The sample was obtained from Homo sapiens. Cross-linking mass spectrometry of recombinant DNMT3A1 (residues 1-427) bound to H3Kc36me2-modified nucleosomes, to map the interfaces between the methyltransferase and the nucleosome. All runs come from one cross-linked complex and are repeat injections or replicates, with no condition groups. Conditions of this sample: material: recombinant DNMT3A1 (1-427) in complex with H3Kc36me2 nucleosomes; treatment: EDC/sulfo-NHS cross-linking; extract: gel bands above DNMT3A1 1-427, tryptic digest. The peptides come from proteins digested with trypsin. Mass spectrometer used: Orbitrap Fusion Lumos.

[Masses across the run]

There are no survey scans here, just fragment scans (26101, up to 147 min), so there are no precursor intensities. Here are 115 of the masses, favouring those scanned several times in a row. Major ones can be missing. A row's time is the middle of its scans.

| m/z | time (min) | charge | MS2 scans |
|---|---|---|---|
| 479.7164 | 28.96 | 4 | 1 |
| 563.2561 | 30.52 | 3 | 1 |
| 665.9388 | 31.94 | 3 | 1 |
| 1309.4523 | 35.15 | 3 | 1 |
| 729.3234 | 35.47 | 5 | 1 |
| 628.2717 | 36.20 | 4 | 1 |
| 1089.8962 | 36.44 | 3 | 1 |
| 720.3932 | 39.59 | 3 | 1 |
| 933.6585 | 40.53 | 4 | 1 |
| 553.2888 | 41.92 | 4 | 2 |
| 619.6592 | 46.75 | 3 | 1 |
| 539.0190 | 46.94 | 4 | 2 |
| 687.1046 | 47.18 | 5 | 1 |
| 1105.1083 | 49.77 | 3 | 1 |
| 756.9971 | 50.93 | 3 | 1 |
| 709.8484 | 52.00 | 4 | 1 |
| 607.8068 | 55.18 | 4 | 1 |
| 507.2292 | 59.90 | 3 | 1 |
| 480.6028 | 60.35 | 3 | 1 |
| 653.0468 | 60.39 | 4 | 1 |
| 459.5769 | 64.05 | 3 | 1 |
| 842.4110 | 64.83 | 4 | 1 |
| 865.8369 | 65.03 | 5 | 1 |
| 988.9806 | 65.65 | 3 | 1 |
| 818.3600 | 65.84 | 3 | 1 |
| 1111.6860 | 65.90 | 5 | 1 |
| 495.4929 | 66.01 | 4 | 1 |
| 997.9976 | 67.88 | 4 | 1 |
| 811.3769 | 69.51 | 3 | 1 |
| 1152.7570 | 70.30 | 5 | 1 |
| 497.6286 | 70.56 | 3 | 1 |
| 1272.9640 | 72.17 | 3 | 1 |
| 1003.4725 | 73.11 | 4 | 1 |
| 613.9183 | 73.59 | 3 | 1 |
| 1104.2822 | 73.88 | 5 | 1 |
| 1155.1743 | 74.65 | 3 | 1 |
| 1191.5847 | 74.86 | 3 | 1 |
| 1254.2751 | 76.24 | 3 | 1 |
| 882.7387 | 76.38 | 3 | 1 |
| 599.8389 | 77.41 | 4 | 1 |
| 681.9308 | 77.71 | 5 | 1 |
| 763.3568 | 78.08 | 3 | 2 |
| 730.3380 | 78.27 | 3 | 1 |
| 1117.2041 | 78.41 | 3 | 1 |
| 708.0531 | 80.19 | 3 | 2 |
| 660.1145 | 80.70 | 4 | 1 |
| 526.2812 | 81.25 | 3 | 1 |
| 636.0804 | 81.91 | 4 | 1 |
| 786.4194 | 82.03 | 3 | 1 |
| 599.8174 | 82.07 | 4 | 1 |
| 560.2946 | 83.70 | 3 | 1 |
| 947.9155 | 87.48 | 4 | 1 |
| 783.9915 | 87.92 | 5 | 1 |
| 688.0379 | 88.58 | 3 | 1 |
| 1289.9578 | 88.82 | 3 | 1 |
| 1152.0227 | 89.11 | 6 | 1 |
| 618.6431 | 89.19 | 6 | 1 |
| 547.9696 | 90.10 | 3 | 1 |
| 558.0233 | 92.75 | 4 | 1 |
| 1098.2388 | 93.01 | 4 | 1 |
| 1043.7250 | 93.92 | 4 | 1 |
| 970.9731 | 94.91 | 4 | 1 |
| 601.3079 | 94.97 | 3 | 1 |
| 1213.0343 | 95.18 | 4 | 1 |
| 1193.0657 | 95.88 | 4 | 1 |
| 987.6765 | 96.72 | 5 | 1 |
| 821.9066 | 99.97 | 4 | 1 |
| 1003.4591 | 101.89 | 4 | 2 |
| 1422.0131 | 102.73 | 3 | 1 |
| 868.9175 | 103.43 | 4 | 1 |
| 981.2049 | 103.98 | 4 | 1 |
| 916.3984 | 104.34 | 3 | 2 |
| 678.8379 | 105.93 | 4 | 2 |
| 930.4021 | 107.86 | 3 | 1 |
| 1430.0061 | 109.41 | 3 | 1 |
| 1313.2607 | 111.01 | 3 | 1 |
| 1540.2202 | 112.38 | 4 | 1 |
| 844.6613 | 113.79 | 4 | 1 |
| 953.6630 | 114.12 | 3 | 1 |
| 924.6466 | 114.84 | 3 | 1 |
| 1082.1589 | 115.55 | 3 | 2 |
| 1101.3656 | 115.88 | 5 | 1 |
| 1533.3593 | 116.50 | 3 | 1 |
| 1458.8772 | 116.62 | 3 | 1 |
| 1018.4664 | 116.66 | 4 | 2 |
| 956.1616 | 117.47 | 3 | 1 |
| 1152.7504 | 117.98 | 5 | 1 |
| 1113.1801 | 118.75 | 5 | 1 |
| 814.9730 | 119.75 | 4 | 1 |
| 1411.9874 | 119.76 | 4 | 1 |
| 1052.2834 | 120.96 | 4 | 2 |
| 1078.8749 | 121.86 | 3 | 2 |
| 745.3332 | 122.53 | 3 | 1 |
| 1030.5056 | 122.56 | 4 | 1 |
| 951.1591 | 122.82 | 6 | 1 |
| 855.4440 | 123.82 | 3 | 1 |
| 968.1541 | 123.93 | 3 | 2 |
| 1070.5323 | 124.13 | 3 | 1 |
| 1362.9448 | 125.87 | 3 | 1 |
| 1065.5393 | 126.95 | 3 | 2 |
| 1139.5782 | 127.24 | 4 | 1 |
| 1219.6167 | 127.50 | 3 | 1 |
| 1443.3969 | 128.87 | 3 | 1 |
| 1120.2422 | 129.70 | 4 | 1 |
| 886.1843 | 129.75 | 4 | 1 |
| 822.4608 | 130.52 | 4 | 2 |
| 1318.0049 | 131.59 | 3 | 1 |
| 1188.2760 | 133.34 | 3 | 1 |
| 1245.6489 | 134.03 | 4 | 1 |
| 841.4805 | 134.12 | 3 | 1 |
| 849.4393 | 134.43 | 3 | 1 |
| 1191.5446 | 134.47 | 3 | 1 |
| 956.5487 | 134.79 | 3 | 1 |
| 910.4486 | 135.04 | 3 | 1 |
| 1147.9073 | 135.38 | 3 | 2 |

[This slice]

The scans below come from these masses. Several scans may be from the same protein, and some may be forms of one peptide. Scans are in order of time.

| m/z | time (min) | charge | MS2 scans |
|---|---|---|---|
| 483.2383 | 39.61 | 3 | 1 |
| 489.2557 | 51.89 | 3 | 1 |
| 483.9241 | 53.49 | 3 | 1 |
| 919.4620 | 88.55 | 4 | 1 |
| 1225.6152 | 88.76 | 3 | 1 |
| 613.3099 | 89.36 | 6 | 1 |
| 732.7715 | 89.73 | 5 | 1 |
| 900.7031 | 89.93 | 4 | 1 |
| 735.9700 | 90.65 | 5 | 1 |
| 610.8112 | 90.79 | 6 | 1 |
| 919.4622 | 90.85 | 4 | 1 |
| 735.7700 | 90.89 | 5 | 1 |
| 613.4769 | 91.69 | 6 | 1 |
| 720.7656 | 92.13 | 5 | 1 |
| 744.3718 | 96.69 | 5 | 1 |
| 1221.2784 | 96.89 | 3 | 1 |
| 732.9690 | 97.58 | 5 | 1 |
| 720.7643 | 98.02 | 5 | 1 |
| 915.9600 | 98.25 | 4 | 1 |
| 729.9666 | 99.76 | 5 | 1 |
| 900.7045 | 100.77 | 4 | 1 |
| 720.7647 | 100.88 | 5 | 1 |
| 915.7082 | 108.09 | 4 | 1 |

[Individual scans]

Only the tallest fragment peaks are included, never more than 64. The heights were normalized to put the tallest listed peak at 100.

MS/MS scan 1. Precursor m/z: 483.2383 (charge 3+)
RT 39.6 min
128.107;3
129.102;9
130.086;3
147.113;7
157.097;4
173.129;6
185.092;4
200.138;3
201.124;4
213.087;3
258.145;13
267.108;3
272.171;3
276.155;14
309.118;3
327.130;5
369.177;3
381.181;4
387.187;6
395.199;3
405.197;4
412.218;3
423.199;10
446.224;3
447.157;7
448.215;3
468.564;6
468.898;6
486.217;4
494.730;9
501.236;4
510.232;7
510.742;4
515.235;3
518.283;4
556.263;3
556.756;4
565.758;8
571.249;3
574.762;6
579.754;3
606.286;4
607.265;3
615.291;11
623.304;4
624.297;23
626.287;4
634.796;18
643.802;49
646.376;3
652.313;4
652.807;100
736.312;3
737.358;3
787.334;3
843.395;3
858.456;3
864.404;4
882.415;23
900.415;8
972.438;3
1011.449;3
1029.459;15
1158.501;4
Putative IDs:
* VTVEHPDKLEEK with an aluminium ion in place of three protons (+23.958 Da); the site is not settled: 90%
Source protein: Maltose/maltodextrin-binding periplasmic protein (malE, P0AEX9, Escherichia coli)
What each peak is: 129.10 is y1-H2O; 130.09 is y1-NH3; 147.11 is y1; 173.13 is a2; 201.12 is b2; 258.15 is y2-H2O; 276.16 is y2; 387.19 is y3-H2O; 405.20 is y3; 501.24 is y8-H2O++; 518.28 is y4; 565.76 is y9-H2O++; 574.76 is y9++; 607.27 is internal-PD(al)KLE; 615.29 is y10-H2O++; 624.30 is y10++; 646.38 is y5; 736.31 is internal-PD(al)KLEE; 864.40 is y7-H2O; 882.42 is y7

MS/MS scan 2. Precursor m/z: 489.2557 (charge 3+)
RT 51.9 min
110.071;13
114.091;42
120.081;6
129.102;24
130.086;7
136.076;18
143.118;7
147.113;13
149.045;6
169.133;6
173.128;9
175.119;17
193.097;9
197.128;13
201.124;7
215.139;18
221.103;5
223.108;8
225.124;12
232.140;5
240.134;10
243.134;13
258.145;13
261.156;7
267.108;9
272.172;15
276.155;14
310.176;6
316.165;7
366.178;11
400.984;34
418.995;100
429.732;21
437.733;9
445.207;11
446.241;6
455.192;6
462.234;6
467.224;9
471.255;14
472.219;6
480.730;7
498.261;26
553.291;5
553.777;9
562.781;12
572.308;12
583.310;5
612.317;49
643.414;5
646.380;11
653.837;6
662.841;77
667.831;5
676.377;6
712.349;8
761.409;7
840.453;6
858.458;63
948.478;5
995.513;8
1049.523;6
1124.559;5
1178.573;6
Against scan 1, the neutral mass is about 18.05 Da heavier. Shared peaks include that scan's y1, y2 and y5.
Putative IDs:
* (ac)-VTVEHPDKLEEK: 80%
Source protein: Maltose/maltodextrin-binding periplasmic protein (malE, P0AEX9, Escherichia coli), if the peptide is right
What each peak is: 110.07 is immonium H; 114.09 is a1; 129.10 is y1-H2O; 130.09 is y1-NH3; 147.11 is y1; 173.13 is internal-TV-CO; 201.12 is internal-TV; 215.14 is a2; 225.12 is b2-H2O; 243.13 is b2; 258.15 is y2-H2O; 267.11 is internal-EH; 276.16 is y2; 366.18 is internal-VEH; 429.73 is y7++; 467.22 is internal-TVEH; 498.26 is y8++; 553.78 is y9-H2O++; 562.78 is y9++; 583.31 is internal-PDKLE; 612.32 is y10++; 646.38 is y5; 653.84 is y11-H2O++; 662.84 is y11++; 712.35 is internal-PDKLEE; 761.41 is y6; 840.45 is y7-H2O; 858.46 is y7; 948.48 is b8; 995.51 is y8; 1124.56 is y9

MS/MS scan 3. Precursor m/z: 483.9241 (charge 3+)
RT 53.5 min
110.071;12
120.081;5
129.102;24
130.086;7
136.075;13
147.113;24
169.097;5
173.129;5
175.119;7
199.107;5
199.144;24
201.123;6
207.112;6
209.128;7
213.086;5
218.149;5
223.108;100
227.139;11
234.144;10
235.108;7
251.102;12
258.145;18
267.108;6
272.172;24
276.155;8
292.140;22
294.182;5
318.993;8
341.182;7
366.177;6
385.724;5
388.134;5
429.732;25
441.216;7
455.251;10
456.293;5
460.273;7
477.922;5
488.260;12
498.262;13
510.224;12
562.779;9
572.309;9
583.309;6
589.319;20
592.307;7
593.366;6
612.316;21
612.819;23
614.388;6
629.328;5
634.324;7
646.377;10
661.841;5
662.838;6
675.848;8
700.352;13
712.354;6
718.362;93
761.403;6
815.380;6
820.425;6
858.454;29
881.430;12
Against scan 1, this peptide measures about 2.06 Da heavier. Shared peaks include scan 1's y1, y2 and y5.
Putative IDs:
* (+26)-VTVEHPDKLEEK: 80%
Source protein: Maltose/maltodextrin-binding periplasmic protein (malE, P0AEX9, Escherichia coli), if the peptide is right
What each peak is: 110.07 is immonium H; 129.10 is y1-H2O; 130.09 is y1-NH3; 147.11 is y1; 199.14 is a2; 209.13 is b2-H2O; 227.14 is b2; 258.15 is y2-H2O; 276.16 is y2; 341.18 is internal-PDK; 366.18 is internal-VEH; 429.73 is y7++; 455.25 is b4; 477.92 is prec-H2O+++; 498.26 is y8++; 562.78 is y9++; 583.31 is internal-PDKLE; 592.31 is b5; 612.32 is y10++; 612.82 is y10++ isotope; 646.38 is y5; 662.84 is y11++; 712.35 is internal-PDKLEE; 761.40 is y6; 858.45 is y7

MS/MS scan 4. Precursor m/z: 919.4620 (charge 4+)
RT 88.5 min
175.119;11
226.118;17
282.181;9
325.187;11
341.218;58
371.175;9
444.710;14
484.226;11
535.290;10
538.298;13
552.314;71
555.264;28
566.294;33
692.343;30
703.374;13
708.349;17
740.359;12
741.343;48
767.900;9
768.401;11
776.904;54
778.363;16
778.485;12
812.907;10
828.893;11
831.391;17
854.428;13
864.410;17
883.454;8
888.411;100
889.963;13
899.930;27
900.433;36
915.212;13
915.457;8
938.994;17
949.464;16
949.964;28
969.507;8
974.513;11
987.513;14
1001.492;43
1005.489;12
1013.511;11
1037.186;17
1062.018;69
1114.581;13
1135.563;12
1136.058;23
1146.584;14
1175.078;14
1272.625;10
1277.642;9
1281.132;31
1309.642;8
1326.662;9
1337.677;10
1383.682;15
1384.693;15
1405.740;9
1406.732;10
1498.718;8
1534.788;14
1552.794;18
Putative IDs:
* VTVEHPDKLEEKFPQVAATGDGPDIIFWAH(cam)DR: 40%
* VTVEHPDKLEEKFPQVAATGDGPDIIFWAHD(cam)R: 35%
Too few site-determining ions to place the modification firmly.
Source protein: Maltose/maltodextrin-binding periplasmic protein (malE, P0AEX9, Escherichia coli), if the peptide is right
What each peak is for the leading candidate: 175.12 is y1; 226.12 is internal-PQ; 282.18 is b3-H2O; 325.19 is internal-PQV; 371.18 is y5++; 444.71 is y6++; 484.23 is y3; 538.30 is a5; 555.26 is y4; 566.29 is b5; 692.34 is y11++; 703.37 is b12++; 708.35 is y19+++; 741.34 is y5; 767.90 is b13-H2O++; 768.40 is b13-H2O++ isotope; 776.90 is b13++; 828.89 is y14++; 854.43 is b24+++; 864.41 is y15++; 888.41 is y6; 899.93 is y16++; 900.43 is y16++ isotope; 915.21 is prec-NH3++++; 915.46 is prec-NH3++++ isotope; 938.99 is b16++; 949.46 is y17++; 949.96 is y17++ isotope; 974.51 is b17++; 1001.49 is y7; 1037.19 is y27+++; 1062.02 is y19++; 1114.58 is y8; 1135.56 is y20++; 1136.06 is y20++ isotope; 1146.58 is b21++; 1272.63 is b24-NH3++; 1277.64 is b11; 1281.13 is b24++; 1309.64 is y10-NH3; 1326.66 is y10; 1337.68 is b25++; 1383.68 is y11; 1384.69 is y11 isotope; 1405.74 is b12; 1406.73 is b12 isotope; 1498.72 is y12; 1534.79 is b13-H2O; 1552.79 is b13

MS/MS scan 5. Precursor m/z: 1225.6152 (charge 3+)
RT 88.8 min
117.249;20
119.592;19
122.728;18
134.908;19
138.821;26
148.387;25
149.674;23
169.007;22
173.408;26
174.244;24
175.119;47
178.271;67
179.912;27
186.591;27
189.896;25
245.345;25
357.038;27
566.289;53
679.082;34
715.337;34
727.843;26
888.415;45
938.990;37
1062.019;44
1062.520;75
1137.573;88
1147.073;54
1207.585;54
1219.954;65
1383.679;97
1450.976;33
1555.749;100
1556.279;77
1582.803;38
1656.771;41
Putative IDs:
* VTVEHPDKLEEKFPQVAATGDGPDIIFWAH(cam)DR: 20%
* VTVEHPDKLEEKFPQVAATGDGPDIIFWAHD(cam)R: 20%
Too few site-determining ions to place the modification firmly.
Source protein: Maltose/maltodextrin-binding periplasmic protein (malE, P0AEX9, Escherichia coli), if the peptide is right
What each peak is for the leading candidate: 175.12 is y1; 566.29 is b5; 888.42 is y6; 938.99 is b16++; 1062.02 is y19++; 1062.52 is y19++ isotope; 1137.57 is b21-H2O++; 1219.95 is prec-NH3+++; 1383.68 is y11; 1555.75 is y13; 1656.77 is y14

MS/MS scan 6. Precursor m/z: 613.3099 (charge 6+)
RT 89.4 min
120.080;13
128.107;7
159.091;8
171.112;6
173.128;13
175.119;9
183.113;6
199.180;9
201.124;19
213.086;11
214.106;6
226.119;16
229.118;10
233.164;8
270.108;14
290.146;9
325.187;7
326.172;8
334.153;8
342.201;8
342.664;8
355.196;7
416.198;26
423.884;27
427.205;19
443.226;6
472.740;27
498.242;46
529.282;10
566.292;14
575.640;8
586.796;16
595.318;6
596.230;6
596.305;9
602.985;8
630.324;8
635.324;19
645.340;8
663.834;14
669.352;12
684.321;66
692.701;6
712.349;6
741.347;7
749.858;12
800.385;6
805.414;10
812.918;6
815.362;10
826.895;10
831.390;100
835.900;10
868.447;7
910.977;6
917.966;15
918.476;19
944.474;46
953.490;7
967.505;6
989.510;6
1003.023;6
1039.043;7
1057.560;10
Putative IDs:
* VTVEHPDKLEEK(cam)FPQVAATGDGPDIIFWAHDR: 25%
* VTVEHPDK(cam)LEEKFPQVAATGDGPDIIFWAHDR: 25%
* VTVEHPDKLEE(cam)KFPQVAATGDGPDIIFWAHDR: 10%
* VTVEHPD(cam)KLEEKFPQVAATGDGPDIIFWAHDR: 10%
Too few site-determining ions to place the modification firmly.
Source protein: Maltose/maltodextrin-binding periplasmic protein (malE, P0AEX9, Escherichia coli), if the peptide is right
What each peak is for the leading candidate: 120.08 is immonium F; 159.09 is immonium W; 171.11 is internal-VA; 173.13 is a2; 175.12 is y1; 183.11 is b2-H2O; 201.12 is b2; 213.09 is internal-PD; 214.11 is y3++; 226.12 is internal-PQ; 229.12 is internal-VE; 270.11 is internal-DGP; 290.15 is y2; 325.19 is internal-PQV; 326.17 is internal-PDI; 334.15 is y5-NH3++; 342.20 is internal-DII; 342.66 is y5++; 416.20 is y6++; 423.88 is y10+++; 427.21 is y3; 472.74 is y7++; 498.24 is y4; 529.28 is y8++; 566.29 is b5; 586.80 is y9++; 635.32 is y10++; 645.34 is b16+++; 663.83 is y11++; 684.32 is y5; 692.70 is b18+++; 712.35 is internal-PDKLEE; 741.35 is y13-NH3++; 749.86 is y13++; 800.39 is y14++; 805.41 is b13++; 826.90 is y15-H2O++; 831.39 is y6; 835.90 is y15++; 917.97 is b15++; 918.48 is b15++ isotope; 944.47 is y7; 967.51 is b16++; 1003.02 is b17++; 1057.56 is y8

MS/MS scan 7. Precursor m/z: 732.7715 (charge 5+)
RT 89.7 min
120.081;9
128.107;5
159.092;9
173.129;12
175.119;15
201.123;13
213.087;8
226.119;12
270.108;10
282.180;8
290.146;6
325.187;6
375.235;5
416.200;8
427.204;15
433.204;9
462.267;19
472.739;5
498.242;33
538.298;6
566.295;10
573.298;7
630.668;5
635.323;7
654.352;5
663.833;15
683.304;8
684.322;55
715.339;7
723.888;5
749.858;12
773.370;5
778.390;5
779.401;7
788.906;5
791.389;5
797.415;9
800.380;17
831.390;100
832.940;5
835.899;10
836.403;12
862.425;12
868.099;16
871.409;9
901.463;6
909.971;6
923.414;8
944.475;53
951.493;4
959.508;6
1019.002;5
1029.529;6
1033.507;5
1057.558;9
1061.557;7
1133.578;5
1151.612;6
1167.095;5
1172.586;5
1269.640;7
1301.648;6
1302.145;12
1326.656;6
Putative IDs:
* VTVEHPDK(ac)LEEKFPQVAATGDGPDIIFWAHDR: 80%
* VTVEHPDKLEEK(ac)FPQVAATGDGPDIIFWAHDR: 10%
Too few site-determining ions to place the modification firmly.
Source protein: Maltose/maltodextrin-binding periplasmic protein (malE, P0AEX9, Escherichia coli)
What each peak is for the leading candidate: 120.08 is immonium F; 159.09 is immonium W; 173.13 is a2; 175.12 is y1; 201.12 is b2; 213.09 is internal-PD; 226.12 is internal-PQ; 270.11 is internal-DGP; 282.18 is b3-H2O; 290.15 is y2; 325.19 is internal-PQV; 416.20 is y6++; 427.20 is y3; 472.74 is y7++; 498.24 is y4; 538.30 is a5; 566.30 is b5; 635.32 is y10++; 663.83 is y11++; 684.32 is y5; 749.86 is y13++; 788.91 is b13-H2O++; 800.38 is y14++; 831.39 is y6; 835.90 is y15++; 836.40 is y15++ isotope; 901.46 is b15-H2O++; 944.48 is y7; 951.49 is b16-NH3++; 1033.51 is y19++; 1057.56 is y8; 1061.56 is b9; 1172.59 is y9; 1269.64 is y10; 1301.65 is b11-H2O; 1302.15 is b24++; 1326.66 is y11

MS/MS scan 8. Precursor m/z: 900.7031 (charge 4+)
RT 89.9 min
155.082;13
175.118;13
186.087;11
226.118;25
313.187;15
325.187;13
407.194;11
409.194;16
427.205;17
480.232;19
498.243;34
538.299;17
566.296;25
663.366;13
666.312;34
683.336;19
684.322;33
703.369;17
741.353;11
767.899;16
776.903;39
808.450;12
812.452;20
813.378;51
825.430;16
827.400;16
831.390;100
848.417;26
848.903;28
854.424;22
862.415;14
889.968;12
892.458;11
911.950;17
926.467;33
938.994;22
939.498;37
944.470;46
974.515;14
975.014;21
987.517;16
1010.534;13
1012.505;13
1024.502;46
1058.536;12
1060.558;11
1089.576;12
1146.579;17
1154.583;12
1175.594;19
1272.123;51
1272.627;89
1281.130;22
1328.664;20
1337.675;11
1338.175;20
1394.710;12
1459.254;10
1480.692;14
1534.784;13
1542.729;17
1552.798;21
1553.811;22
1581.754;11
Putative IDs:
* VTVEHPDKLEEKFPQVAATGDGPDIIFWAHD(-h2o)R: 60%
* VTVEHPDKLEEKFPQVAATGDGPD(-h2o)IIFWAHDR: 20%
Too few site-determining ions to place the modification firmly.
Source protein: Maltose/maltodextrin-binding periplasmic protein (malE, P0AEX9, Escherichia coli), if the peptide is right
What each peak is for the leading candidate: 155.08 is internal-GP; 175.12 is y1; 226.12 is internal-PQ; 325.19 is internal-PQV; 407.19 is y6++; 409.19 is y3; 480.23 is y4; 538.30 is a5; 566.30 is b5; 666.31 is y5; 683.34 is y19+++; 703.37 is b12++; 767.90 is b13-H2O++; 776.90 is b13++; 813.38 is y6; 825.43 is b14++; 854.42 is b24+++; 862.42 is y16++; 911.95 is y17++; 926.47 is y7; 938.99 is b16++; 939.50 is b16++ isotope; 974.52 is b17++; 975.01 is b17++ isotope; 1024.50 is y19++; 1060.56 is b19++; 1146.58 is b21++; 1154.58 is y9; 1272.12 is b24-H2O++; 1272.63 is b24-NH3++; 1281.13 is b24++; 1328.66 is b25-H2O++; 1337.68 is b25++; 1338.18 is b25++ isotope; 1459.25 is b27-NH3++; 1480.69 is y13; 1534.78 is b13-H2O; 1552.80 is b13; 1553.81 is b13 isotope; 1581.75 is y14

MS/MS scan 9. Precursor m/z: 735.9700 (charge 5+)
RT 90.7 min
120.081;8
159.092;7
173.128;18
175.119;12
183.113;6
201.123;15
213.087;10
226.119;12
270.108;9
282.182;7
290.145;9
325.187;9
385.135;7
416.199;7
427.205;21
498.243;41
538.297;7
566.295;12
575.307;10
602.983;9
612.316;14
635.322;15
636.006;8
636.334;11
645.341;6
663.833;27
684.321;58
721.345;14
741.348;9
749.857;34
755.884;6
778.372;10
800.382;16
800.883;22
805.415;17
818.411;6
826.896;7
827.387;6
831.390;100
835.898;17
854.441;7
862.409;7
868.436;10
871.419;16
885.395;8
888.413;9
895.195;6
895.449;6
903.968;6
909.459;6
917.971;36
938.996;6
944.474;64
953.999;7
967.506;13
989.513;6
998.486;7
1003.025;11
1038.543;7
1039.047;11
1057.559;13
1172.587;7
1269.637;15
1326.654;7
Putative IDs:
* VTVEHPDKLEEK(cm)FPQVAATGDGPDIIFWAHDR: 35%
* VTVEHPDK(cm)LEEKFPQVAATGDGPDIIFWAHDR: 35%
Too few site-determining ions to place the modification firmly.
Source protein: Maltose/maltodextrin-binding periplasmic protein (malE, P0AEX9, Escherichia coli), if the peptide is right
What each peak is for the leading candidate: 120.08 is immonium F; 159.09 is immonium W; 173.13 is a2; 175.12 is y1; 183.11 is b2-H2O; 201.12 is b2; 213.09 is internal-PD; 226.12 is internal-PQ; 270.11 is internal-DGP; 282.18 is b3-H2O; 290.15 is y2; 325.19 is internal-PQV; 385.14 is internal-DGPD; 416.20 is y6++; 427.21 is y3; 498.24 is y4; 538.30 is a5; 566.30 is b5; 635.32 is y10++; 645.34 is b6-H2O; 663.83 is y11++; 684.32 is y5; 721.35 is y12++; 741.35 is y13-NH3++; 749.86 is y13++; 778.37 is b7; 800.38 is y14++; 800.88 is y14++ isotope; 826.90 is y15-H2O++; 827.39 is y15-NH3++; 831.39 is y6; 835.90 is y15++; 854.44 is b14++; 862.41 is y16-H2O++; 871.42 is y16++; 909.46 is b15-H2O++; 944.47 is y7; 1057.56 is y8; 1172.59 is y9; 1269.64 is y10; 1326.65 is y11

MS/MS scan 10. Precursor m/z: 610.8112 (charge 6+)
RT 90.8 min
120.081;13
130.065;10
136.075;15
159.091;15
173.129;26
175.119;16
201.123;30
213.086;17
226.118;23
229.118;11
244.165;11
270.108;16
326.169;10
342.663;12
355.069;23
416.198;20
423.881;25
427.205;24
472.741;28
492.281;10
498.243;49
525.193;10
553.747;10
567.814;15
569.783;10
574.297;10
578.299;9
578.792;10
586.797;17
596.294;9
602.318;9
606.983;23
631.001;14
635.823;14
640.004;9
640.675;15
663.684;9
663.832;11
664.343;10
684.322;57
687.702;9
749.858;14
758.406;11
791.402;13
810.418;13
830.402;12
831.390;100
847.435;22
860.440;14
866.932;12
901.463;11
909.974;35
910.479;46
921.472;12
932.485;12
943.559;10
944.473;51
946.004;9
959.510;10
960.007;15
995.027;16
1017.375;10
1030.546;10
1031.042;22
Putative IDs:
* VTVEHPDK(ac)LEEKFPQVAATGDGPDIIFWAHDR: 20%
* VTVEHPDKLEEK(ac)FPQVAATGDGPDIIFWAHDR: 10%
Too few site-determining ions to place the modification firmly.
Source protein: Maltose/maltodextrin-binding periplasmic protein (malE, P0AEX9, Escherichia coli), if the peptide is right
What each peak is for the leading candidate: 120.08 is immonium F; 159.09 is immonium W; 173.13 is a2; 175.12 is y1; 201.12 is b2; 213.09 is internal-PD; 226.12 is internal-PQ; 229.12 is internal-VE; 270.11 is internal-DGP; 326.17 is internal-PDI; 342.66 is y5++; 416.20 is y6++; 423.88 is y10+++; 427.21 is y3; 472.74 is y7++; 498.24 is y4; 586.80 is y9++; 663.83 is y11++; 684.32 is y5; 749.86 is y13++; 831.39 is y6; 901.46 is b15-H2O++; 944.47 is y7; 960.01 is b16++; 1031.04 is b18++

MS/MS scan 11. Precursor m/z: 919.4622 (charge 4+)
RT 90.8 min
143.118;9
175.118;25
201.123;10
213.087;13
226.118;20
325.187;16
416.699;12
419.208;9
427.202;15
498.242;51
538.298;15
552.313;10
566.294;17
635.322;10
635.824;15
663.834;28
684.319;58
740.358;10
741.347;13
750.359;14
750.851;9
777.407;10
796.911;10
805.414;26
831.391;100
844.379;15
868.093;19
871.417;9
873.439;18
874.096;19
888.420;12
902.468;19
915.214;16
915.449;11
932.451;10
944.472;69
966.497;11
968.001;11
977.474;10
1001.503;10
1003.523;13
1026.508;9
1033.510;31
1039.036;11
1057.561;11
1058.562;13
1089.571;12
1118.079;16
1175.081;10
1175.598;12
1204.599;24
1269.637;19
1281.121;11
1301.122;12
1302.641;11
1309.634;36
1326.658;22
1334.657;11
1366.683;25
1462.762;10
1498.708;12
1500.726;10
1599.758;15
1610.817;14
Putative IDs:
* VTVEHPDK(cam)LEEKFPQVAATGDGPDIIFWAHDR: 45%
* VTVEHPD(cam)KLEEKFPQVAATGDGPDIIFWAHDR: 15%
* VTVEHPDKLEE(cam)KFPQVAATGDGPDIIFWAHDR: 5%
* VTVEHPDKLE(cam)EKFPQVAATGDGPDIIFWAHDR: 5%
Too few site-determining ions to place the modification firmly.
Source protein: Maltose/maltodextrin-binding periplasmic protein (malE, P0AEX9, Escherichia coli), if the peptide is right
What each peak is for the leading candidate: 175.12 is y1; 201.12 is b2; 213.09 is internal-PD; 226.12 is internal-PQ; 325.19 is internal-PQV; 427.20 is y3; 498.24 is y4; 538.30 is a5; 566.29 is b5; 635.32 is y10++; 635.82 is y10++ isotope; 663.83 is y11++; 684.32 is y5; 741.35 is y13-NH3++; 796.91 is b13-NH3++; 805.41 is b13++; 831.39 is y6; 871.42 is y16++; 873.44 is b24+++; 915.21 is prec-NH3++++; 944.47 is y7; 966.50 is y25+++; 1033.51 is y19++; 1057.56 is y8; 1058.56 is b9-H2O; 1175.08 is b21++; 1269.64 is y10; 1301.12 is b24-NH3++; 1309.63 is b24++; 1326.66 is y11; 1334.66 is b11; 1462.76 is b12; 1498.71 is y13; 1599.76 is y14

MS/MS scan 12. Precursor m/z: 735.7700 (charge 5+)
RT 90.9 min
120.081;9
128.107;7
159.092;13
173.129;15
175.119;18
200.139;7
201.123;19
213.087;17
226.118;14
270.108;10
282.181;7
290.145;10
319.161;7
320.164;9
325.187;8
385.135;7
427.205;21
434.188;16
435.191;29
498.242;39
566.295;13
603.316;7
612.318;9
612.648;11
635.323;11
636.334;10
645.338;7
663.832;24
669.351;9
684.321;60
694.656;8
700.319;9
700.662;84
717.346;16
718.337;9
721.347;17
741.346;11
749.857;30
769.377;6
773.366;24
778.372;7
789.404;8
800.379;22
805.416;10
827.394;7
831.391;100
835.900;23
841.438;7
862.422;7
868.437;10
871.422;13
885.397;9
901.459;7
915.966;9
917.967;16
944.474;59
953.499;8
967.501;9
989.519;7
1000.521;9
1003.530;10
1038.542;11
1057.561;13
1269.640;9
Putative IDs:
* VTVEHPDK(cam)LEEKFPQVAATGDGPDIIFWAHDR: 40%
* VTVEHPDKLE(cam)EKFPQVAATGDGPDIIFWAHDR: 15%
* VTVEHPDKLEEK(cam)FPQVAATGDGPDIIFWAHDR: 10%
Too few site-determining ions to place the modification firmly.
Source protein: Maltose/maltodextrin-binding periplasmic protein (malE, P0AEX9, Escherichia coli), if the peptide is right
What each peak is for the leading candidate: 120.08 is immonium F; 159.09 is immonium W; 173.13 is a2; 175.12 is y1; 201.12 is b2; 213.09 is internal-PD; 226.12 is internal-PQ; 270.11 is internal-DGP; 282.18 is b3-H2O; 290.15 is y2; 325.19 is internal-PQV; 385.14 is internal-DGPD; 427.21 is y3; 498.24 is y4; 566.30 is b5; 603.32 is b10++; 612.32 is b15+++; 612.65 is b15+++ isotope; 635.32 is y10++; 645.34 is b16+++; 663.83 is y11++; 684.32 is y5; 721.35 is y12++; 741.35 is y13-NH3++; 749.86 is y13++; 769.38 is internal-PDK(cam)LEE; 778.37 is b7; 800.38 is y14++; 805.42 is b13++; 827.39 is y15-NH3++; 831.39 is y6; 835.90 is y15++; 871.42 is y16++; 917.97 is b15++; 944.47 is y7; 967.50 is b16++; 1038.54 is b18++; 1057.56 is y8; 1269.64 is y10

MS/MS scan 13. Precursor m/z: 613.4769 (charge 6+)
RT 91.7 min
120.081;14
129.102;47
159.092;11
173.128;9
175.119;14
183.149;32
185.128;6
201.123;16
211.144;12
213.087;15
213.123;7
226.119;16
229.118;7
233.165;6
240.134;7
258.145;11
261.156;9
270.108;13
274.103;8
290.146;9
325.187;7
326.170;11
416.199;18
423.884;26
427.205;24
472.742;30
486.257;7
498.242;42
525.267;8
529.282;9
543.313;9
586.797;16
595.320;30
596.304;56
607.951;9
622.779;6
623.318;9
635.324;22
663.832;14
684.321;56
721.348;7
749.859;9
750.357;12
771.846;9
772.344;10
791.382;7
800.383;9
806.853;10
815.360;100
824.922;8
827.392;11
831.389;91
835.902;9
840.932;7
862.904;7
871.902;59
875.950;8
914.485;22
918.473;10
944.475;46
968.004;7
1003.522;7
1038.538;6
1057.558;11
Putative IDs:
* VTVEHPDKLEEK(cm)FPQVAATGDGPDIIFWAHDR: 35%
* VTVEHPDK(cm)LEEKFPQVAATGDGPDIIFWAHDR: 35%
Too few site-determining ions to place the modification firmly.
Source protein: Maltose/maltodextrin-binding periplasmic protein (malE, P0AEX9, Escherichia coli), if the peptide is right
What each peak is for the leading candidate: 120.08 is immonium F; 159.09 is immonium W; 173.13 is a2; 175.12 is y1; 201.12 is b2; 213.09 is internal-PD; 226.12 is internal-PQ; 229.12 is internal-VE; 270.11 is internal-DGP; 274.10 is internal-TGD; 290.15 is y2; 325.19 is internal-PQV; 326.17 is internal-PDI; 416.20 is y6++; 423.88 is y10+++; 427.21 is y3; 472.74 is y7++; 486.26 is internal-DKLE; 498.24 is y4; 529.28 is y8++; 586.80 is y9++; 635.32 is y10++; 663.83 is y11++; 684.32 is y5; 721.35 is y12++; 749.86 is y13++; 750.36 is y13++ isotope; 791.38 is y14-H2O++; 800.38 is y14++; 827.39 is y15-NH3++; 831.39 is y6; 835.90 is y15++; 862.90 is y16-NH3++; 944.48 is y7; 968.00 is b16++; 1003.52 is b17++; 1057.56 is y8

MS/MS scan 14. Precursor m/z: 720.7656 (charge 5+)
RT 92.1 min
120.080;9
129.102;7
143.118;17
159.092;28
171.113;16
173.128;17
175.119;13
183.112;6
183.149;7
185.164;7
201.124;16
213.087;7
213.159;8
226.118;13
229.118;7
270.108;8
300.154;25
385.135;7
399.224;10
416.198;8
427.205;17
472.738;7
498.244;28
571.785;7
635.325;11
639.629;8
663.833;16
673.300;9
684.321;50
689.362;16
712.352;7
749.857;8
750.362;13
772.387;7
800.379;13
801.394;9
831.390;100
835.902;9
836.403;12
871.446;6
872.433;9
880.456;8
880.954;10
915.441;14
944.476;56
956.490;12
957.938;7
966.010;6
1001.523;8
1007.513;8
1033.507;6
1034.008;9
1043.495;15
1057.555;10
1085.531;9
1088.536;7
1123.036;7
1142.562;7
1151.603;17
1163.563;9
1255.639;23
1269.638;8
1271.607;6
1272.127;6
Putative IDs:
* VTVE(-h2o)HPDKLEEKFPQVAATGDGPDIIFWAHDR: 20%
* VTVEHPDKLE(-h2o)EKFPQVAATGDGPDIIFWAHDR: 20%
* VTVEHPDKLEE(-h2o)KFPQVAATGDGPDIIFWAHDR: 20%
* VTVEHPD(-h2o)KLEEKFPQVAATGDGPDIIFWAHDR: 20%
Too few site-determining ions to place the modification firmly.
Source protein: Maltose/maltodextrin-binding periplasmic protein (malE, P0AEX9, Escherichia coli)
What each peak is for the leading candidate: 120.08 is immonium F; 143.12 is internal-VA-CO; 159.09 is immonium W; 171.11 is internal-VA; 173.13 is a2; 175.12 is y1; 183.11 is b2-H2O; 201.12 is b2; 213.09 is internal-PD; 226.12 is internal-PQ; 229.12 is internal-DI; 270.11 is internal-DGP; 385.14 is internal-DGPD; 416.20 is y6++; 427.21 is y3; 472.74 is y7++; 498.24 is y4; 635.33 is y10++; 663.83 is y11++; 684.32 is y5; 712.35 is internal-PDKLEE; 749.86 is y13++; 750.36 is y13++ isotope; 800.38 is y14++; 831.39 is y6; 835.90 is y15++; 836.40 is y15++ isotope; 880.46 is b15++; 880.95 is b15++ isotope; 944.48 is y7; 1033.51 is y19++; 1034.01 is y19++ isotope; 1057.56 is y8; 1142.56 is b31+++; 1269.64 is y10; 1272.13 is b24++

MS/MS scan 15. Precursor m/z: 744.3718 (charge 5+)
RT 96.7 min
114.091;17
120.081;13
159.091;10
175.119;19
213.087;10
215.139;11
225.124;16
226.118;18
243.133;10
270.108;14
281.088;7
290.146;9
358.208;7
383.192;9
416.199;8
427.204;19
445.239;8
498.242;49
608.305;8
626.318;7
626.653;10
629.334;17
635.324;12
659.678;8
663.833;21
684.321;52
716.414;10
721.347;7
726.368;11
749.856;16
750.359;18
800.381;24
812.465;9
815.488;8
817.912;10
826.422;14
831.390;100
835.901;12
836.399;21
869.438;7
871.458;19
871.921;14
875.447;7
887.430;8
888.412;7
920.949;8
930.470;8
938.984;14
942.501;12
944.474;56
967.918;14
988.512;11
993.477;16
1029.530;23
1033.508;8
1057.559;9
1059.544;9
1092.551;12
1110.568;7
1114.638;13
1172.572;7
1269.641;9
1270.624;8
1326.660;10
Putative IDs:
* VTVEHPDK(succ)LEEKFPQVAATGDGPDIIFWAHDR: 55%
* VTVEHPDKLEEK(succ)FPQVAATGDGPDIIFWAHDR: 30%
Too few site-determining ions to place the modification firmly.
Source protein: Maltose/maltodextrin-binding periplasmic protein (malE, P0AEX9, Escherichia coli)
What each peak is for the leading candidate: 120.08 is immonium F; 159.09 is immonium W; 175.12 is y1; 213.09 is internal-PD; 215.14 is internal-LE-CO; 225.12 is internal-LE-H2O; 226.12 is internal-PQ; 243.13 is internal-LE; 270.11 is internal-DGP; 290.15 is y2; 383.19 is internal-GPDI; 416.20 is y6++; 427.20 is y3; 498.24 is y4; 626.32 is y10-H2O++; 626.65 is b15+++; 635.32 is y10++; 663.83 is y11++; 684.32 is y5; 721.35 is y12++; 749.86 is y13++; 750.36 is y13++ isotope; 800.38 is y14++; 817.91 is b13-H2O++; 831.39 is y6; 835.90 is y15++; 836.40 is y15++ isotope; 920.95 is y17++; 930.47 is b15-H2O++; 944.47 is y7; 1033.51 is y19++; 1057.56 is y8; 1110.57 is b19++; 1269.64 is y10; 1326.66 is y11

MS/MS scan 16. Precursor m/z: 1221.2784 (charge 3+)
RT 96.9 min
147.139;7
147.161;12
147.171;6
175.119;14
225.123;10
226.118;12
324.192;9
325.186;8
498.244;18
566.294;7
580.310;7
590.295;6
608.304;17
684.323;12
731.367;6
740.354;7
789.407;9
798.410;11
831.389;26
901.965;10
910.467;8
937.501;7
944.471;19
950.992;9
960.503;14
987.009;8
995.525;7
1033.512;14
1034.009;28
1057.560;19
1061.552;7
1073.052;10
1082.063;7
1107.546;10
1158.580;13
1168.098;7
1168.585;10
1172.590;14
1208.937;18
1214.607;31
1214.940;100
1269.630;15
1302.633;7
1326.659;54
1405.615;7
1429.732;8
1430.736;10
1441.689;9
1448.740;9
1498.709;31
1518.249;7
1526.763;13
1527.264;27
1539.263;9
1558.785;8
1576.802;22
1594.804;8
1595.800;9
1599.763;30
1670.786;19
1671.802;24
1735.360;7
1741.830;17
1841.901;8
Putative IDs:
* (ac)-VTVEHPDKLEEKFPQVAATGDGPDIIFWAHDR with an M+2 precursor: 99%
Source protein: Maltose/maltodextrin-binding periplasmic protein (malE, P0AEX9, Escherichia coli)
What each peak is: 175.12 is y1; 225.12 is b2-H2O; 226.12 is internal-PQ; 324.19 is b3-H2O; 325.19 is internal-PQV; 498.24 is y4; 580.31 is a5; 590.30 is b5-H2O; 608.30 is b5; 684.32 is y5; 789.41 is b13-NH3++; 831.39 is y6; 901.97 is b15-NH3++; 910.47 is b15++; 944.47 is y7; 950.99 is b16-H2O++; 987.01 is b17-NH3++; 995.53 is b17++; 1033.51 is y19++; 1034.01 is y19++ isotope; 1057.56 is y8; 1061.55 is b9; 1073.05 is b19-NH3++; 1158.58 is b21-H2O++; 1172.59 is y9; 1214.61 is prec-H2O+++; 1214.94 is prec-NH3+++; 1269.63 is y10; 1302.63 is b11-NH3; 1326.66 is y11; 1429.73 is b12-H2O; 1430.74 is b12-NH3; 1441.69 is y12; 1498.71 is y13; 1518.25 is y27-NH3++; 1526.76 is y27++; 1527.26 is y27++ isotope; 1576.80 is b13-H2O; 1594.80 is b13; 1595.80 is b13 isotope; 1599.76 is y14; 1670.79 is y15; 1671.80 is y15 isotope; 1741.83 is y16

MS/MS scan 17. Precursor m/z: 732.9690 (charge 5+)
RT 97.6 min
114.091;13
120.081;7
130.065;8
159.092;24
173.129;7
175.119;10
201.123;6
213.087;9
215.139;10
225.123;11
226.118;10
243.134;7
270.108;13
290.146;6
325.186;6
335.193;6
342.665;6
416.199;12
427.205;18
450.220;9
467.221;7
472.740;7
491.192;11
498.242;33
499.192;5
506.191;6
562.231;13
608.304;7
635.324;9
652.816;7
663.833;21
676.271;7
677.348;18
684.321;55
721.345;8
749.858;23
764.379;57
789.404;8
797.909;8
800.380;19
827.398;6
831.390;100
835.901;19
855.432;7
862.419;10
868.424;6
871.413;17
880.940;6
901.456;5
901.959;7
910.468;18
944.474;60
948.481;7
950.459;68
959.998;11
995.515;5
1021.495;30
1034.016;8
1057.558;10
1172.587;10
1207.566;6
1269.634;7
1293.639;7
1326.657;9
Putative IDs:
* (ac)-VTVEHPDKLEEKFPQVAATGDGPDIIFWAHDR with an M+1 precursor: 98%
Source protein: Maltose/maltodextrin-binding periplasmic protein (malE, P0AEX9, Escherichia coli)
What each peak is: 114.09 is a1; 120.08 is immonium F; 159.09 is immonium W; 173.13 is internal-TV-CO; 175.12 is y1; 201.12 is internal-TV; 213.09 is internal-PD; 215.14 is a2; 225.12 is b2-H2O; 226.12 is internal-PQ; 243.13 is b2; 270.11 is internal-DGP; 290.15 is y2; 325.19 is internal-PQV; 342.67 is y5++; 416.20 is y6++; 427.21 is y3; 472.74 is y7++; 498.24 is y4; 608.30 is b5; 635.32 is y10++; 663.83 is y11++; 684.32 is y5; 721.35 is y12++; 749.86 is y13++; 789.40 is b13-NH3++; 797.91 is b13++; 800.38 is y14++; 831.39 is y6; 835.90 is y15++; 862.42 is y16-H2O++; 868.42 is b24+++; 871.41 is y16++; 901.46 is b15-H2O++; 901.96 is b15-NH3++; 910.47 is b15++; 944.47 is y7; 948.48 is b8; 960.00 is b16++; 995.52 is b17++; 1057.56 is y8; 1172.59 is y9; 1269.63 is y10; 1326.66 is y11

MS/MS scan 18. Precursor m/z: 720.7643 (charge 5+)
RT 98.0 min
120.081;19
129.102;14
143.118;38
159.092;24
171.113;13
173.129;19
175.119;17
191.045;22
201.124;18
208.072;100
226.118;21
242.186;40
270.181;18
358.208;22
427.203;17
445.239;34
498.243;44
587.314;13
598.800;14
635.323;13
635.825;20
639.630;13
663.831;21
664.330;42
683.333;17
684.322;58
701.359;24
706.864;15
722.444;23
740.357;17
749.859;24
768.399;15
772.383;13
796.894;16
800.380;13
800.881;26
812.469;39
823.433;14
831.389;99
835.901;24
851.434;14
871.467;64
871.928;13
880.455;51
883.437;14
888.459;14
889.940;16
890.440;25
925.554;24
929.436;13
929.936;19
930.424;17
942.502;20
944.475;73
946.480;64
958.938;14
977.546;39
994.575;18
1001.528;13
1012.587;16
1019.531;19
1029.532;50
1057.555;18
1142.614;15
Putative IDs: unidentified

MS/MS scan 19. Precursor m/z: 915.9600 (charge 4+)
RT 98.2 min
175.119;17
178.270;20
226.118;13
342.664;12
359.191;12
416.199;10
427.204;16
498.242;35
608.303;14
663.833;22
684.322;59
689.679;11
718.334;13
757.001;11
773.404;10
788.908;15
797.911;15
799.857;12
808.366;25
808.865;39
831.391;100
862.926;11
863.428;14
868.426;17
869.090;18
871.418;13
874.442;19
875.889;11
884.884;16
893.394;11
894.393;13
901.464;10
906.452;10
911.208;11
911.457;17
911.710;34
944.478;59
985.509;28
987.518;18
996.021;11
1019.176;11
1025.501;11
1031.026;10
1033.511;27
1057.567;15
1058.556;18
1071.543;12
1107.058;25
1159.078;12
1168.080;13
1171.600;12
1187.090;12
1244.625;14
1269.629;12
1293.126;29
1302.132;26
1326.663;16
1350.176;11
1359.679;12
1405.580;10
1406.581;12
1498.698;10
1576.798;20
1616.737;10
Putative IDs:
* (ac)-VTVEHPDKLEEKFPQVAATGDGPDIIFWAHDR with an M+1 precursor: 80%
* VTVEHPDKLEEK(ac)FPQVAATGDGPDIIFWAHDR with an M+1 precursor: 10%
* VTVEHPDK(ac)LEEKFPQVAATGDGPDIIFWAHDR with an M+1 precursor: 5%
Too few site-determining ions to place the modification firmly.
Source protein: Maltose/maltodextrin-binding periplasmic protein (malE, P0AEX9, Escherichia coli)
What each peak is for the leading candidate: 175.12 is y1; 226.12 is internal-PQ; 342.66 is y5++; 416.20 is y6++; 427.20 is y3; 498.24 is y4; 608.30 is b5; 663.83 is y11++; 684.32 is y5; 788.91 is b13-H2O++; 797.91 is b13++; 831.39 is y6; 868.43 is b24+++; 871.42 is y16++; 901.46 is b15-H2O++; 911.21 is prec-H2O++++; 911.46 is prec-NH3++++; 911.71 is prec-NH3++++ isotope; 944.48 is y7; 1031.03 is b18++; 1033.51 is y19++; 1057.57 is y8; 1107.06 is y20++; 1159.08 is b21-NH3++; 1187.09 is b22-H2O++; 1244.63 is b23++; 1269.63 is y10; 1293.13 is b24-H2O++; 1302.13 is b24++; 1326.66 is y11; 1350.18 is b25-NH3++; 1498.70 is y13; 1576.80 is b13-H2O

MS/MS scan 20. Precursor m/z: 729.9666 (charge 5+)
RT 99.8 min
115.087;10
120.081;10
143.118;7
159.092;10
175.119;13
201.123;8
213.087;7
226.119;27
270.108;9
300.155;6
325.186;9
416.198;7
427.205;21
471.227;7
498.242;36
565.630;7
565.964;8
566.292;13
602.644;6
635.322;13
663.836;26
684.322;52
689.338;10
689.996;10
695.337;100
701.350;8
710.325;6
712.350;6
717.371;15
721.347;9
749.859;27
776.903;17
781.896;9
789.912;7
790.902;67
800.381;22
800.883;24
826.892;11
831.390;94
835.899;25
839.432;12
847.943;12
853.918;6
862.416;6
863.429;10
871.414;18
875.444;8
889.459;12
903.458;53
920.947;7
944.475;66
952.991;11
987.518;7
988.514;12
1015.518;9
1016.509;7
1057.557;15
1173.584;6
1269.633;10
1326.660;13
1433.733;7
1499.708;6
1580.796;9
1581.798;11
Putative IDs:
* VTVEHPDKLEEK(fo)FPQVAATGDGPDIIFWAHDR: 80%
* VTVEHPDK(fo)LEEKFPQVAATGDGPDIIFWAHDR: 5%
Too few site-determining ions to place the modification firmly.
Source protein: Maltose/maltodextrin-binding periplasmic protein (malE, P0AEX9, Escherichia coli)
What each peak is for the leading candidate: 120.08 is immonium F; 159.09 is immonium W; 175.12 is y1; 201.12 is b2; 213.09 is internal-PD; 226.12 is internal-PQ; 270.11 is internal-DGP; 325.19 is internal-PQV; 416.20 is y6++; 427.21 is y3; 498.24 is y4; 566.29 is b5; 602.64 is b15+++; 635.32 is y10++; 663.84 is y11++; 684.32 is y5; 689.34 is y19+++; 712.35 is internal-PDKLEE; 717.37 is b12++; 721.35 is y12++; 749.86 is y13++; 781.90 is b13-H2O++; 790.90 is b13++; 800.38 is y14++; 800.88 is y14++ isotope; 826.89 is y15-H2O++; 831.39 is y6; 835.90 is y15++; 839.43 is b14++; 862.42 is y16-H2O++; 871.41 is y16++; 903.46 is b15++; 920.95 is y17++; 944.48 is y7; 952.99 is b16++; 988.51 is b17++; 1015.52 is b18-NH3++; 1057.56 is y8; 1269.63 is y10; 1326.66 is y11; 1433.73 is b12; 1580.80 is b13; 1581.80 is b13 isotope

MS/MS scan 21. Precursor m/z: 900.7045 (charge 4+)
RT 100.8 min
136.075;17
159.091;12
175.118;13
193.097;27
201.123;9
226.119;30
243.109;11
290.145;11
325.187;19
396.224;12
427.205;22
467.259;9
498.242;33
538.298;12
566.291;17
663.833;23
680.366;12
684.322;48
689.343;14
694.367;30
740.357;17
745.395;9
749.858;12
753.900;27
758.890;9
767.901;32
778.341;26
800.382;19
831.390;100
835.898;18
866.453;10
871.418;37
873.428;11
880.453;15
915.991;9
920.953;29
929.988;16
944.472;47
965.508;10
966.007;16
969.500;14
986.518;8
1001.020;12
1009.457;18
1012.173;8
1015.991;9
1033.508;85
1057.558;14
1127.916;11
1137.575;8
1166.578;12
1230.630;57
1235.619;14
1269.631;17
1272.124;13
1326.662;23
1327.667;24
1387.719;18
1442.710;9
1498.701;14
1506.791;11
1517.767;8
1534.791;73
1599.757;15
Putative IDs:
* VTVEHPDKLE(-h2o)EKFPQVAATGDGPDIIFWAHDR: 35%
* VTVEHPD(-h2o)KLEEKFPQVAATGDGPDIIFWAHDR: 30%
* VTVEHPDKLEE(-h2o)KFPQVAATGDGPDIIFWAHDR: 15%
Too few site-determining ions to place the modification firmly.
Source protein: Maltose/maltodextrin-binding periplasmic protein (malE, P0AEX9, Escherichia coli), if the peptide is right
What each peak is for the leading candidate: 159.09 is immonium W; 175.12 is y1; 201.12 is b2; 226.12 is internal-PQ; 290.15 is y2; 325.19 is internal-PQV; 396.22 is internal-PQVA; 427.21 is y3; 467.26 is internal-PQVAA; 498.24 is y4; 538.30 is a5; 566.29 is b5; 663.83 is y11++; 684.32 is y5; 689.34 is y19+++; 694.37 is b12++; 749.86 is y13++; 758.89 is b13-H2O++; 767.90 is b13++; 800.38 is y14++; 831.39 is y6; 835.90 is y15++; 871.42 is y16++; 880.45 is b15++; 920.95 is y17++; 929.99 is b16++; 944.47 is y7; 965.51 is b17++; 966.01 is b17++ isotope; 1001.02 is b18++; 1012.17 is y27+++; 1033.51 is y19++; 1057.56 is y8; 1137.58 is b21++; 1235.62 is y22++; 1269.63 is y10; 1272.12 is b24++; 1326.66 is y11; 1327.67 is y11 isotope; 1387.72 is b12; 1498.70 is y13; 1506.79 is a13; 1517.77 is y27++; 1534.79 is b13; 1599.76 is y14

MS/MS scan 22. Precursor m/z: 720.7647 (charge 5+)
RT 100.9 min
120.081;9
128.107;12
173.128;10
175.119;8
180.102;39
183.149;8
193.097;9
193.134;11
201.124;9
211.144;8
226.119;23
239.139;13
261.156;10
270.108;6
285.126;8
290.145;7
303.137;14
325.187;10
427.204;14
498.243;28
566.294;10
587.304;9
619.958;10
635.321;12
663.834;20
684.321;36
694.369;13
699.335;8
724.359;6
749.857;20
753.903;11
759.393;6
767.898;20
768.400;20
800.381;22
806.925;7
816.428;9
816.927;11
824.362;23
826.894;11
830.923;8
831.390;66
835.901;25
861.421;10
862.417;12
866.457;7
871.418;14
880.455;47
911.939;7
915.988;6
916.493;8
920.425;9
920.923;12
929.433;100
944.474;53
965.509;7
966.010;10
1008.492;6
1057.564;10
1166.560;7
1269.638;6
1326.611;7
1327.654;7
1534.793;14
Putative IDs:
* VTVEHPDKLE(-h2o)EKFPQVAATGDGPDIIFWAHDR: 25%
* VTVEHPDKLEE(-h2o)KFPQVAATGDGPDIIFWAHDR: 25%
* VTVEHPD(-h2o)KLEEKFPQVAATGDGPDIIFWAHDR: 25%
Too few site-determining ions to place the modification firmly.
Source protein: Maltose/maltodextrin-binding periplasmic protein (malE, P0AEX9, Escherichia coli), if the peptide is right
What each peak is for the leading candidate: 120.08 is immonium F; 173.13 is a2; 175.12 is y1; 201.12 is b2; 226.12 is internal-PQ; 270.11 is internal-DGP; 290.15 is y2; 325.19 is internal-PQV; 427.20 is y3; 498.24 is y4; 566.29 is b5; 587.30 is b15+++; 635.32 is y10++; 663.83 is y11++; 684.32 is y5; 694.37 is b12++; 749.86 is y13++; 759.39 is b13-NH3++; 767.90 is b13++; 768.40 is b13++ isotope; 800.38 is y14++; 816.43 is b14++; 816.93 is b14++ isotope; 826.89 is y15-H2O++; 831.39 is y6; 835.90 is y15++; 862.42 is y16-H2O++; 871.42 is y16++; 880.46 is b15++; 911.94 is y17-H2O++; 944.47 is y7; 965.51 is b17++; 966.01 is b17++ isotope; 1057.56 is y8; 1269.64 is y10; 1534.79 is b13

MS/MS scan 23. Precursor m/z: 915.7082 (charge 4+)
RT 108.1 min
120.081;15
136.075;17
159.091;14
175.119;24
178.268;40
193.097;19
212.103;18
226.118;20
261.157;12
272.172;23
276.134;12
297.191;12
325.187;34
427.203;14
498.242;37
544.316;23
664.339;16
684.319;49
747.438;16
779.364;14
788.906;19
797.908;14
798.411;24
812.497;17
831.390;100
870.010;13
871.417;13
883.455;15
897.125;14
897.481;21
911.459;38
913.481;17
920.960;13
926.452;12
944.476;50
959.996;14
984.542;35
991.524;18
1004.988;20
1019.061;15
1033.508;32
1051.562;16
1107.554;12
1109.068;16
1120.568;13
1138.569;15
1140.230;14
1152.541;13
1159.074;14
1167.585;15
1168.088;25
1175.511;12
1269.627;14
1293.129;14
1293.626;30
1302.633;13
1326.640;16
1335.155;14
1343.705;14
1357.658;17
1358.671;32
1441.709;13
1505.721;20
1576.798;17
Putative IDs:
* VTVEHPDK(ac)LEEKFPQVAATGDGPDIIFWAHDR: 20%
* VTVEHPDKLEEK(ac)FPQVAATGDGPDIIFWAHDR: 10%
Too few site-determining ions to place the modification firmly.
Source protein: Maltose/maltodextrin-binding periplasmic protein (malE, P0AEX9, Escherichia coli), if the peptide is right
What each peak is for the leading candidate: 120.08 is immonium F; 159.09 is immonium W; 175.12 is y1; 226.12 is internal-PQ; 261.16 is internal-IF; 325.19 is internal-PQV; 427.20 is y3; 498.24 is y4; 684.32 is y5; 788.91 is b13-H2O++; 797.91 is b13++; 798.41 is b13++ isotope; 831.39 is y6; 871.42 is y16++; 911.46 is prec-NH3++++; 920.96 is y17++; 926.45 is y7-H2O; 944.48 is y7; 960.00 is b16++; 1033.51 is y19++; 1159.07 is b21-NH3++; 1167.59 is b21++; 1168.09 is b21++ isotope; 1269.63 is y10; 1293.13 is b24-H2O++; 1293.63 is b24-NH3++; 1302.63 is b11-NH3; 1326.64 is y11; 1358.67 is b25++; 1576.80 is b13-H2O

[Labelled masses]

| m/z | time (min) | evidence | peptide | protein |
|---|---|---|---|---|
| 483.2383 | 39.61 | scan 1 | VTVEHPDKLEEK with an aluminium ion in place of three protons (+23.958 Da); the site is not settled | malE |
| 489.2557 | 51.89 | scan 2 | (ac)-VTVEHPDKLEEK (uncertain) | malE, if the peptide is right |
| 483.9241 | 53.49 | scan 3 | (+26)-VTVEHPDKLEEK (uncertain) | malE, if the peptide is right |
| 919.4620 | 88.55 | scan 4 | VTVEHPDKLEEKFPQVAATGDGPDIIFWAH(cam)DR (only a guess) | malE, if the peptide is right |
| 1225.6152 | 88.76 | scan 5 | VTVEHPDKLEEKFPQVAATGDGPDIIFWAH(cam)DR (only a guess) | malE, if the peptide is right |
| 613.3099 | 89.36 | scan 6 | VTVEHPDKLEEK(cam)FPQVAATGDGPDIIFWAHDR (only a guess) | malE, if the peptide is right |
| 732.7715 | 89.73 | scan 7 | VTVEHPDK(ac)LEEKFPQVAATGDGPDIIFWAHDR (site uncertain) | malE |
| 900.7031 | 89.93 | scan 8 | VTVEHPDKLEEKFPQVAATGDGPDIIFWAHD(-h2o)R (uncertain) | malE, if the peptide is right |
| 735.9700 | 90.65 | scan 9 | VTVEHPDKLEEK(cm)FPQVAATGDGPDIIFWAHDR (only a guess) | malE, if the peptide is right |
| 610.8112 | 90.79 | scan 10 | VTVEHPDK(ac)LEEKFPQVAATGDGPDIIFWAHDR (only a guess) | malE, if the peptide is right |
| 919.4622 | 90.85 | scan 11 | VTVEHPDK(cam)LEEKFPQVAATGDGPDIIFWAHDR (only a guess) | malE, if the peptide is right |
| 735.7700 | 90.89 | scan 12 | VTVEHPDK(cam)LEEKFPQVAATGDGPDIIFWAHDR (only a guess) | malE, if the peptide is right |
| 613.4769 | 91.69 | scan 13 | VTVEHPDKLEEK(cm)FPQVAATGDGPDIIFWAHDR (only a guess) | malE, if the peptide is right |
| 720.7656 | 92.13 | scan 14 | VTVE(-h2o)HPDKLEEKFPQVAATGDGPDIIFWAHDR (site uncertain) | malE |
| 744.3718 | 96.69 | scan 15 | VTVEHPDK(succ)LEEKFPQVAATGDGPDIIFWAHDR (site uncertain) | malE |
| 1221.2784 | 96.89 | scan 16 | (ac)-VTVEHPDKLEEKFPQVAATGDGPDIIFWAHDR with an M+2 precursor | malE |
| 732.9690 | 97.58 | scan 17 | (ac)-VTVEHPDKLEEKFPQVAATGDGPDIIFWAHDR with an M+1 precursor | malE |
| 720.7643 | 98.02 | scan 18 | unassigned | - |
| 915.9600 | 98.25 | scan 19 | (ac)-VTVEHPDKLEEKFPQVAATGDGPDIIFWAHDR with an M+1 precursor (site uncertain) | malE |
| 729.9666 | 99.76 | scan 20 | VTVEHPDKLEEK(fo)FPQVAATGDGPDIIFWAHDR (site uncertain) | malE |
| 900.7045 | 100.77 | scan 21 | VTVEHPDKLE(-h2o)EKFPQVAATGDGPDIIFWAHDR (only a guess) | malE, if the peptide is right |
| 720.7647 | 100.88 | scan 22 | VTVEHPDKLE(-h2o)EKFPQVAATGDGPDIIFWAHDR (only a guess) | malE, if the peptide is right |
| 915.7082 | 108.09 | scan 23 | VTVEHPDK(ac)LEEKFPQVAATGDGPDIIFWAHDR (only a guess) | malE, if the peptide is right |

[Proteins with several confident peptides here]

- Scans 1, 7, 14, 15, 16, 17, 19 and 20: 2 peptides of Maltose/maltodextrin-binding periplasmic protein (malE, P0AEX9, Escherichia coli). These scans cover residues 61-92 of its 396 residues. Scans 2, 3, 4, 5, 6, 8, 9, 10, 11, 12, 13, 21, 22 and 23 may belong here too.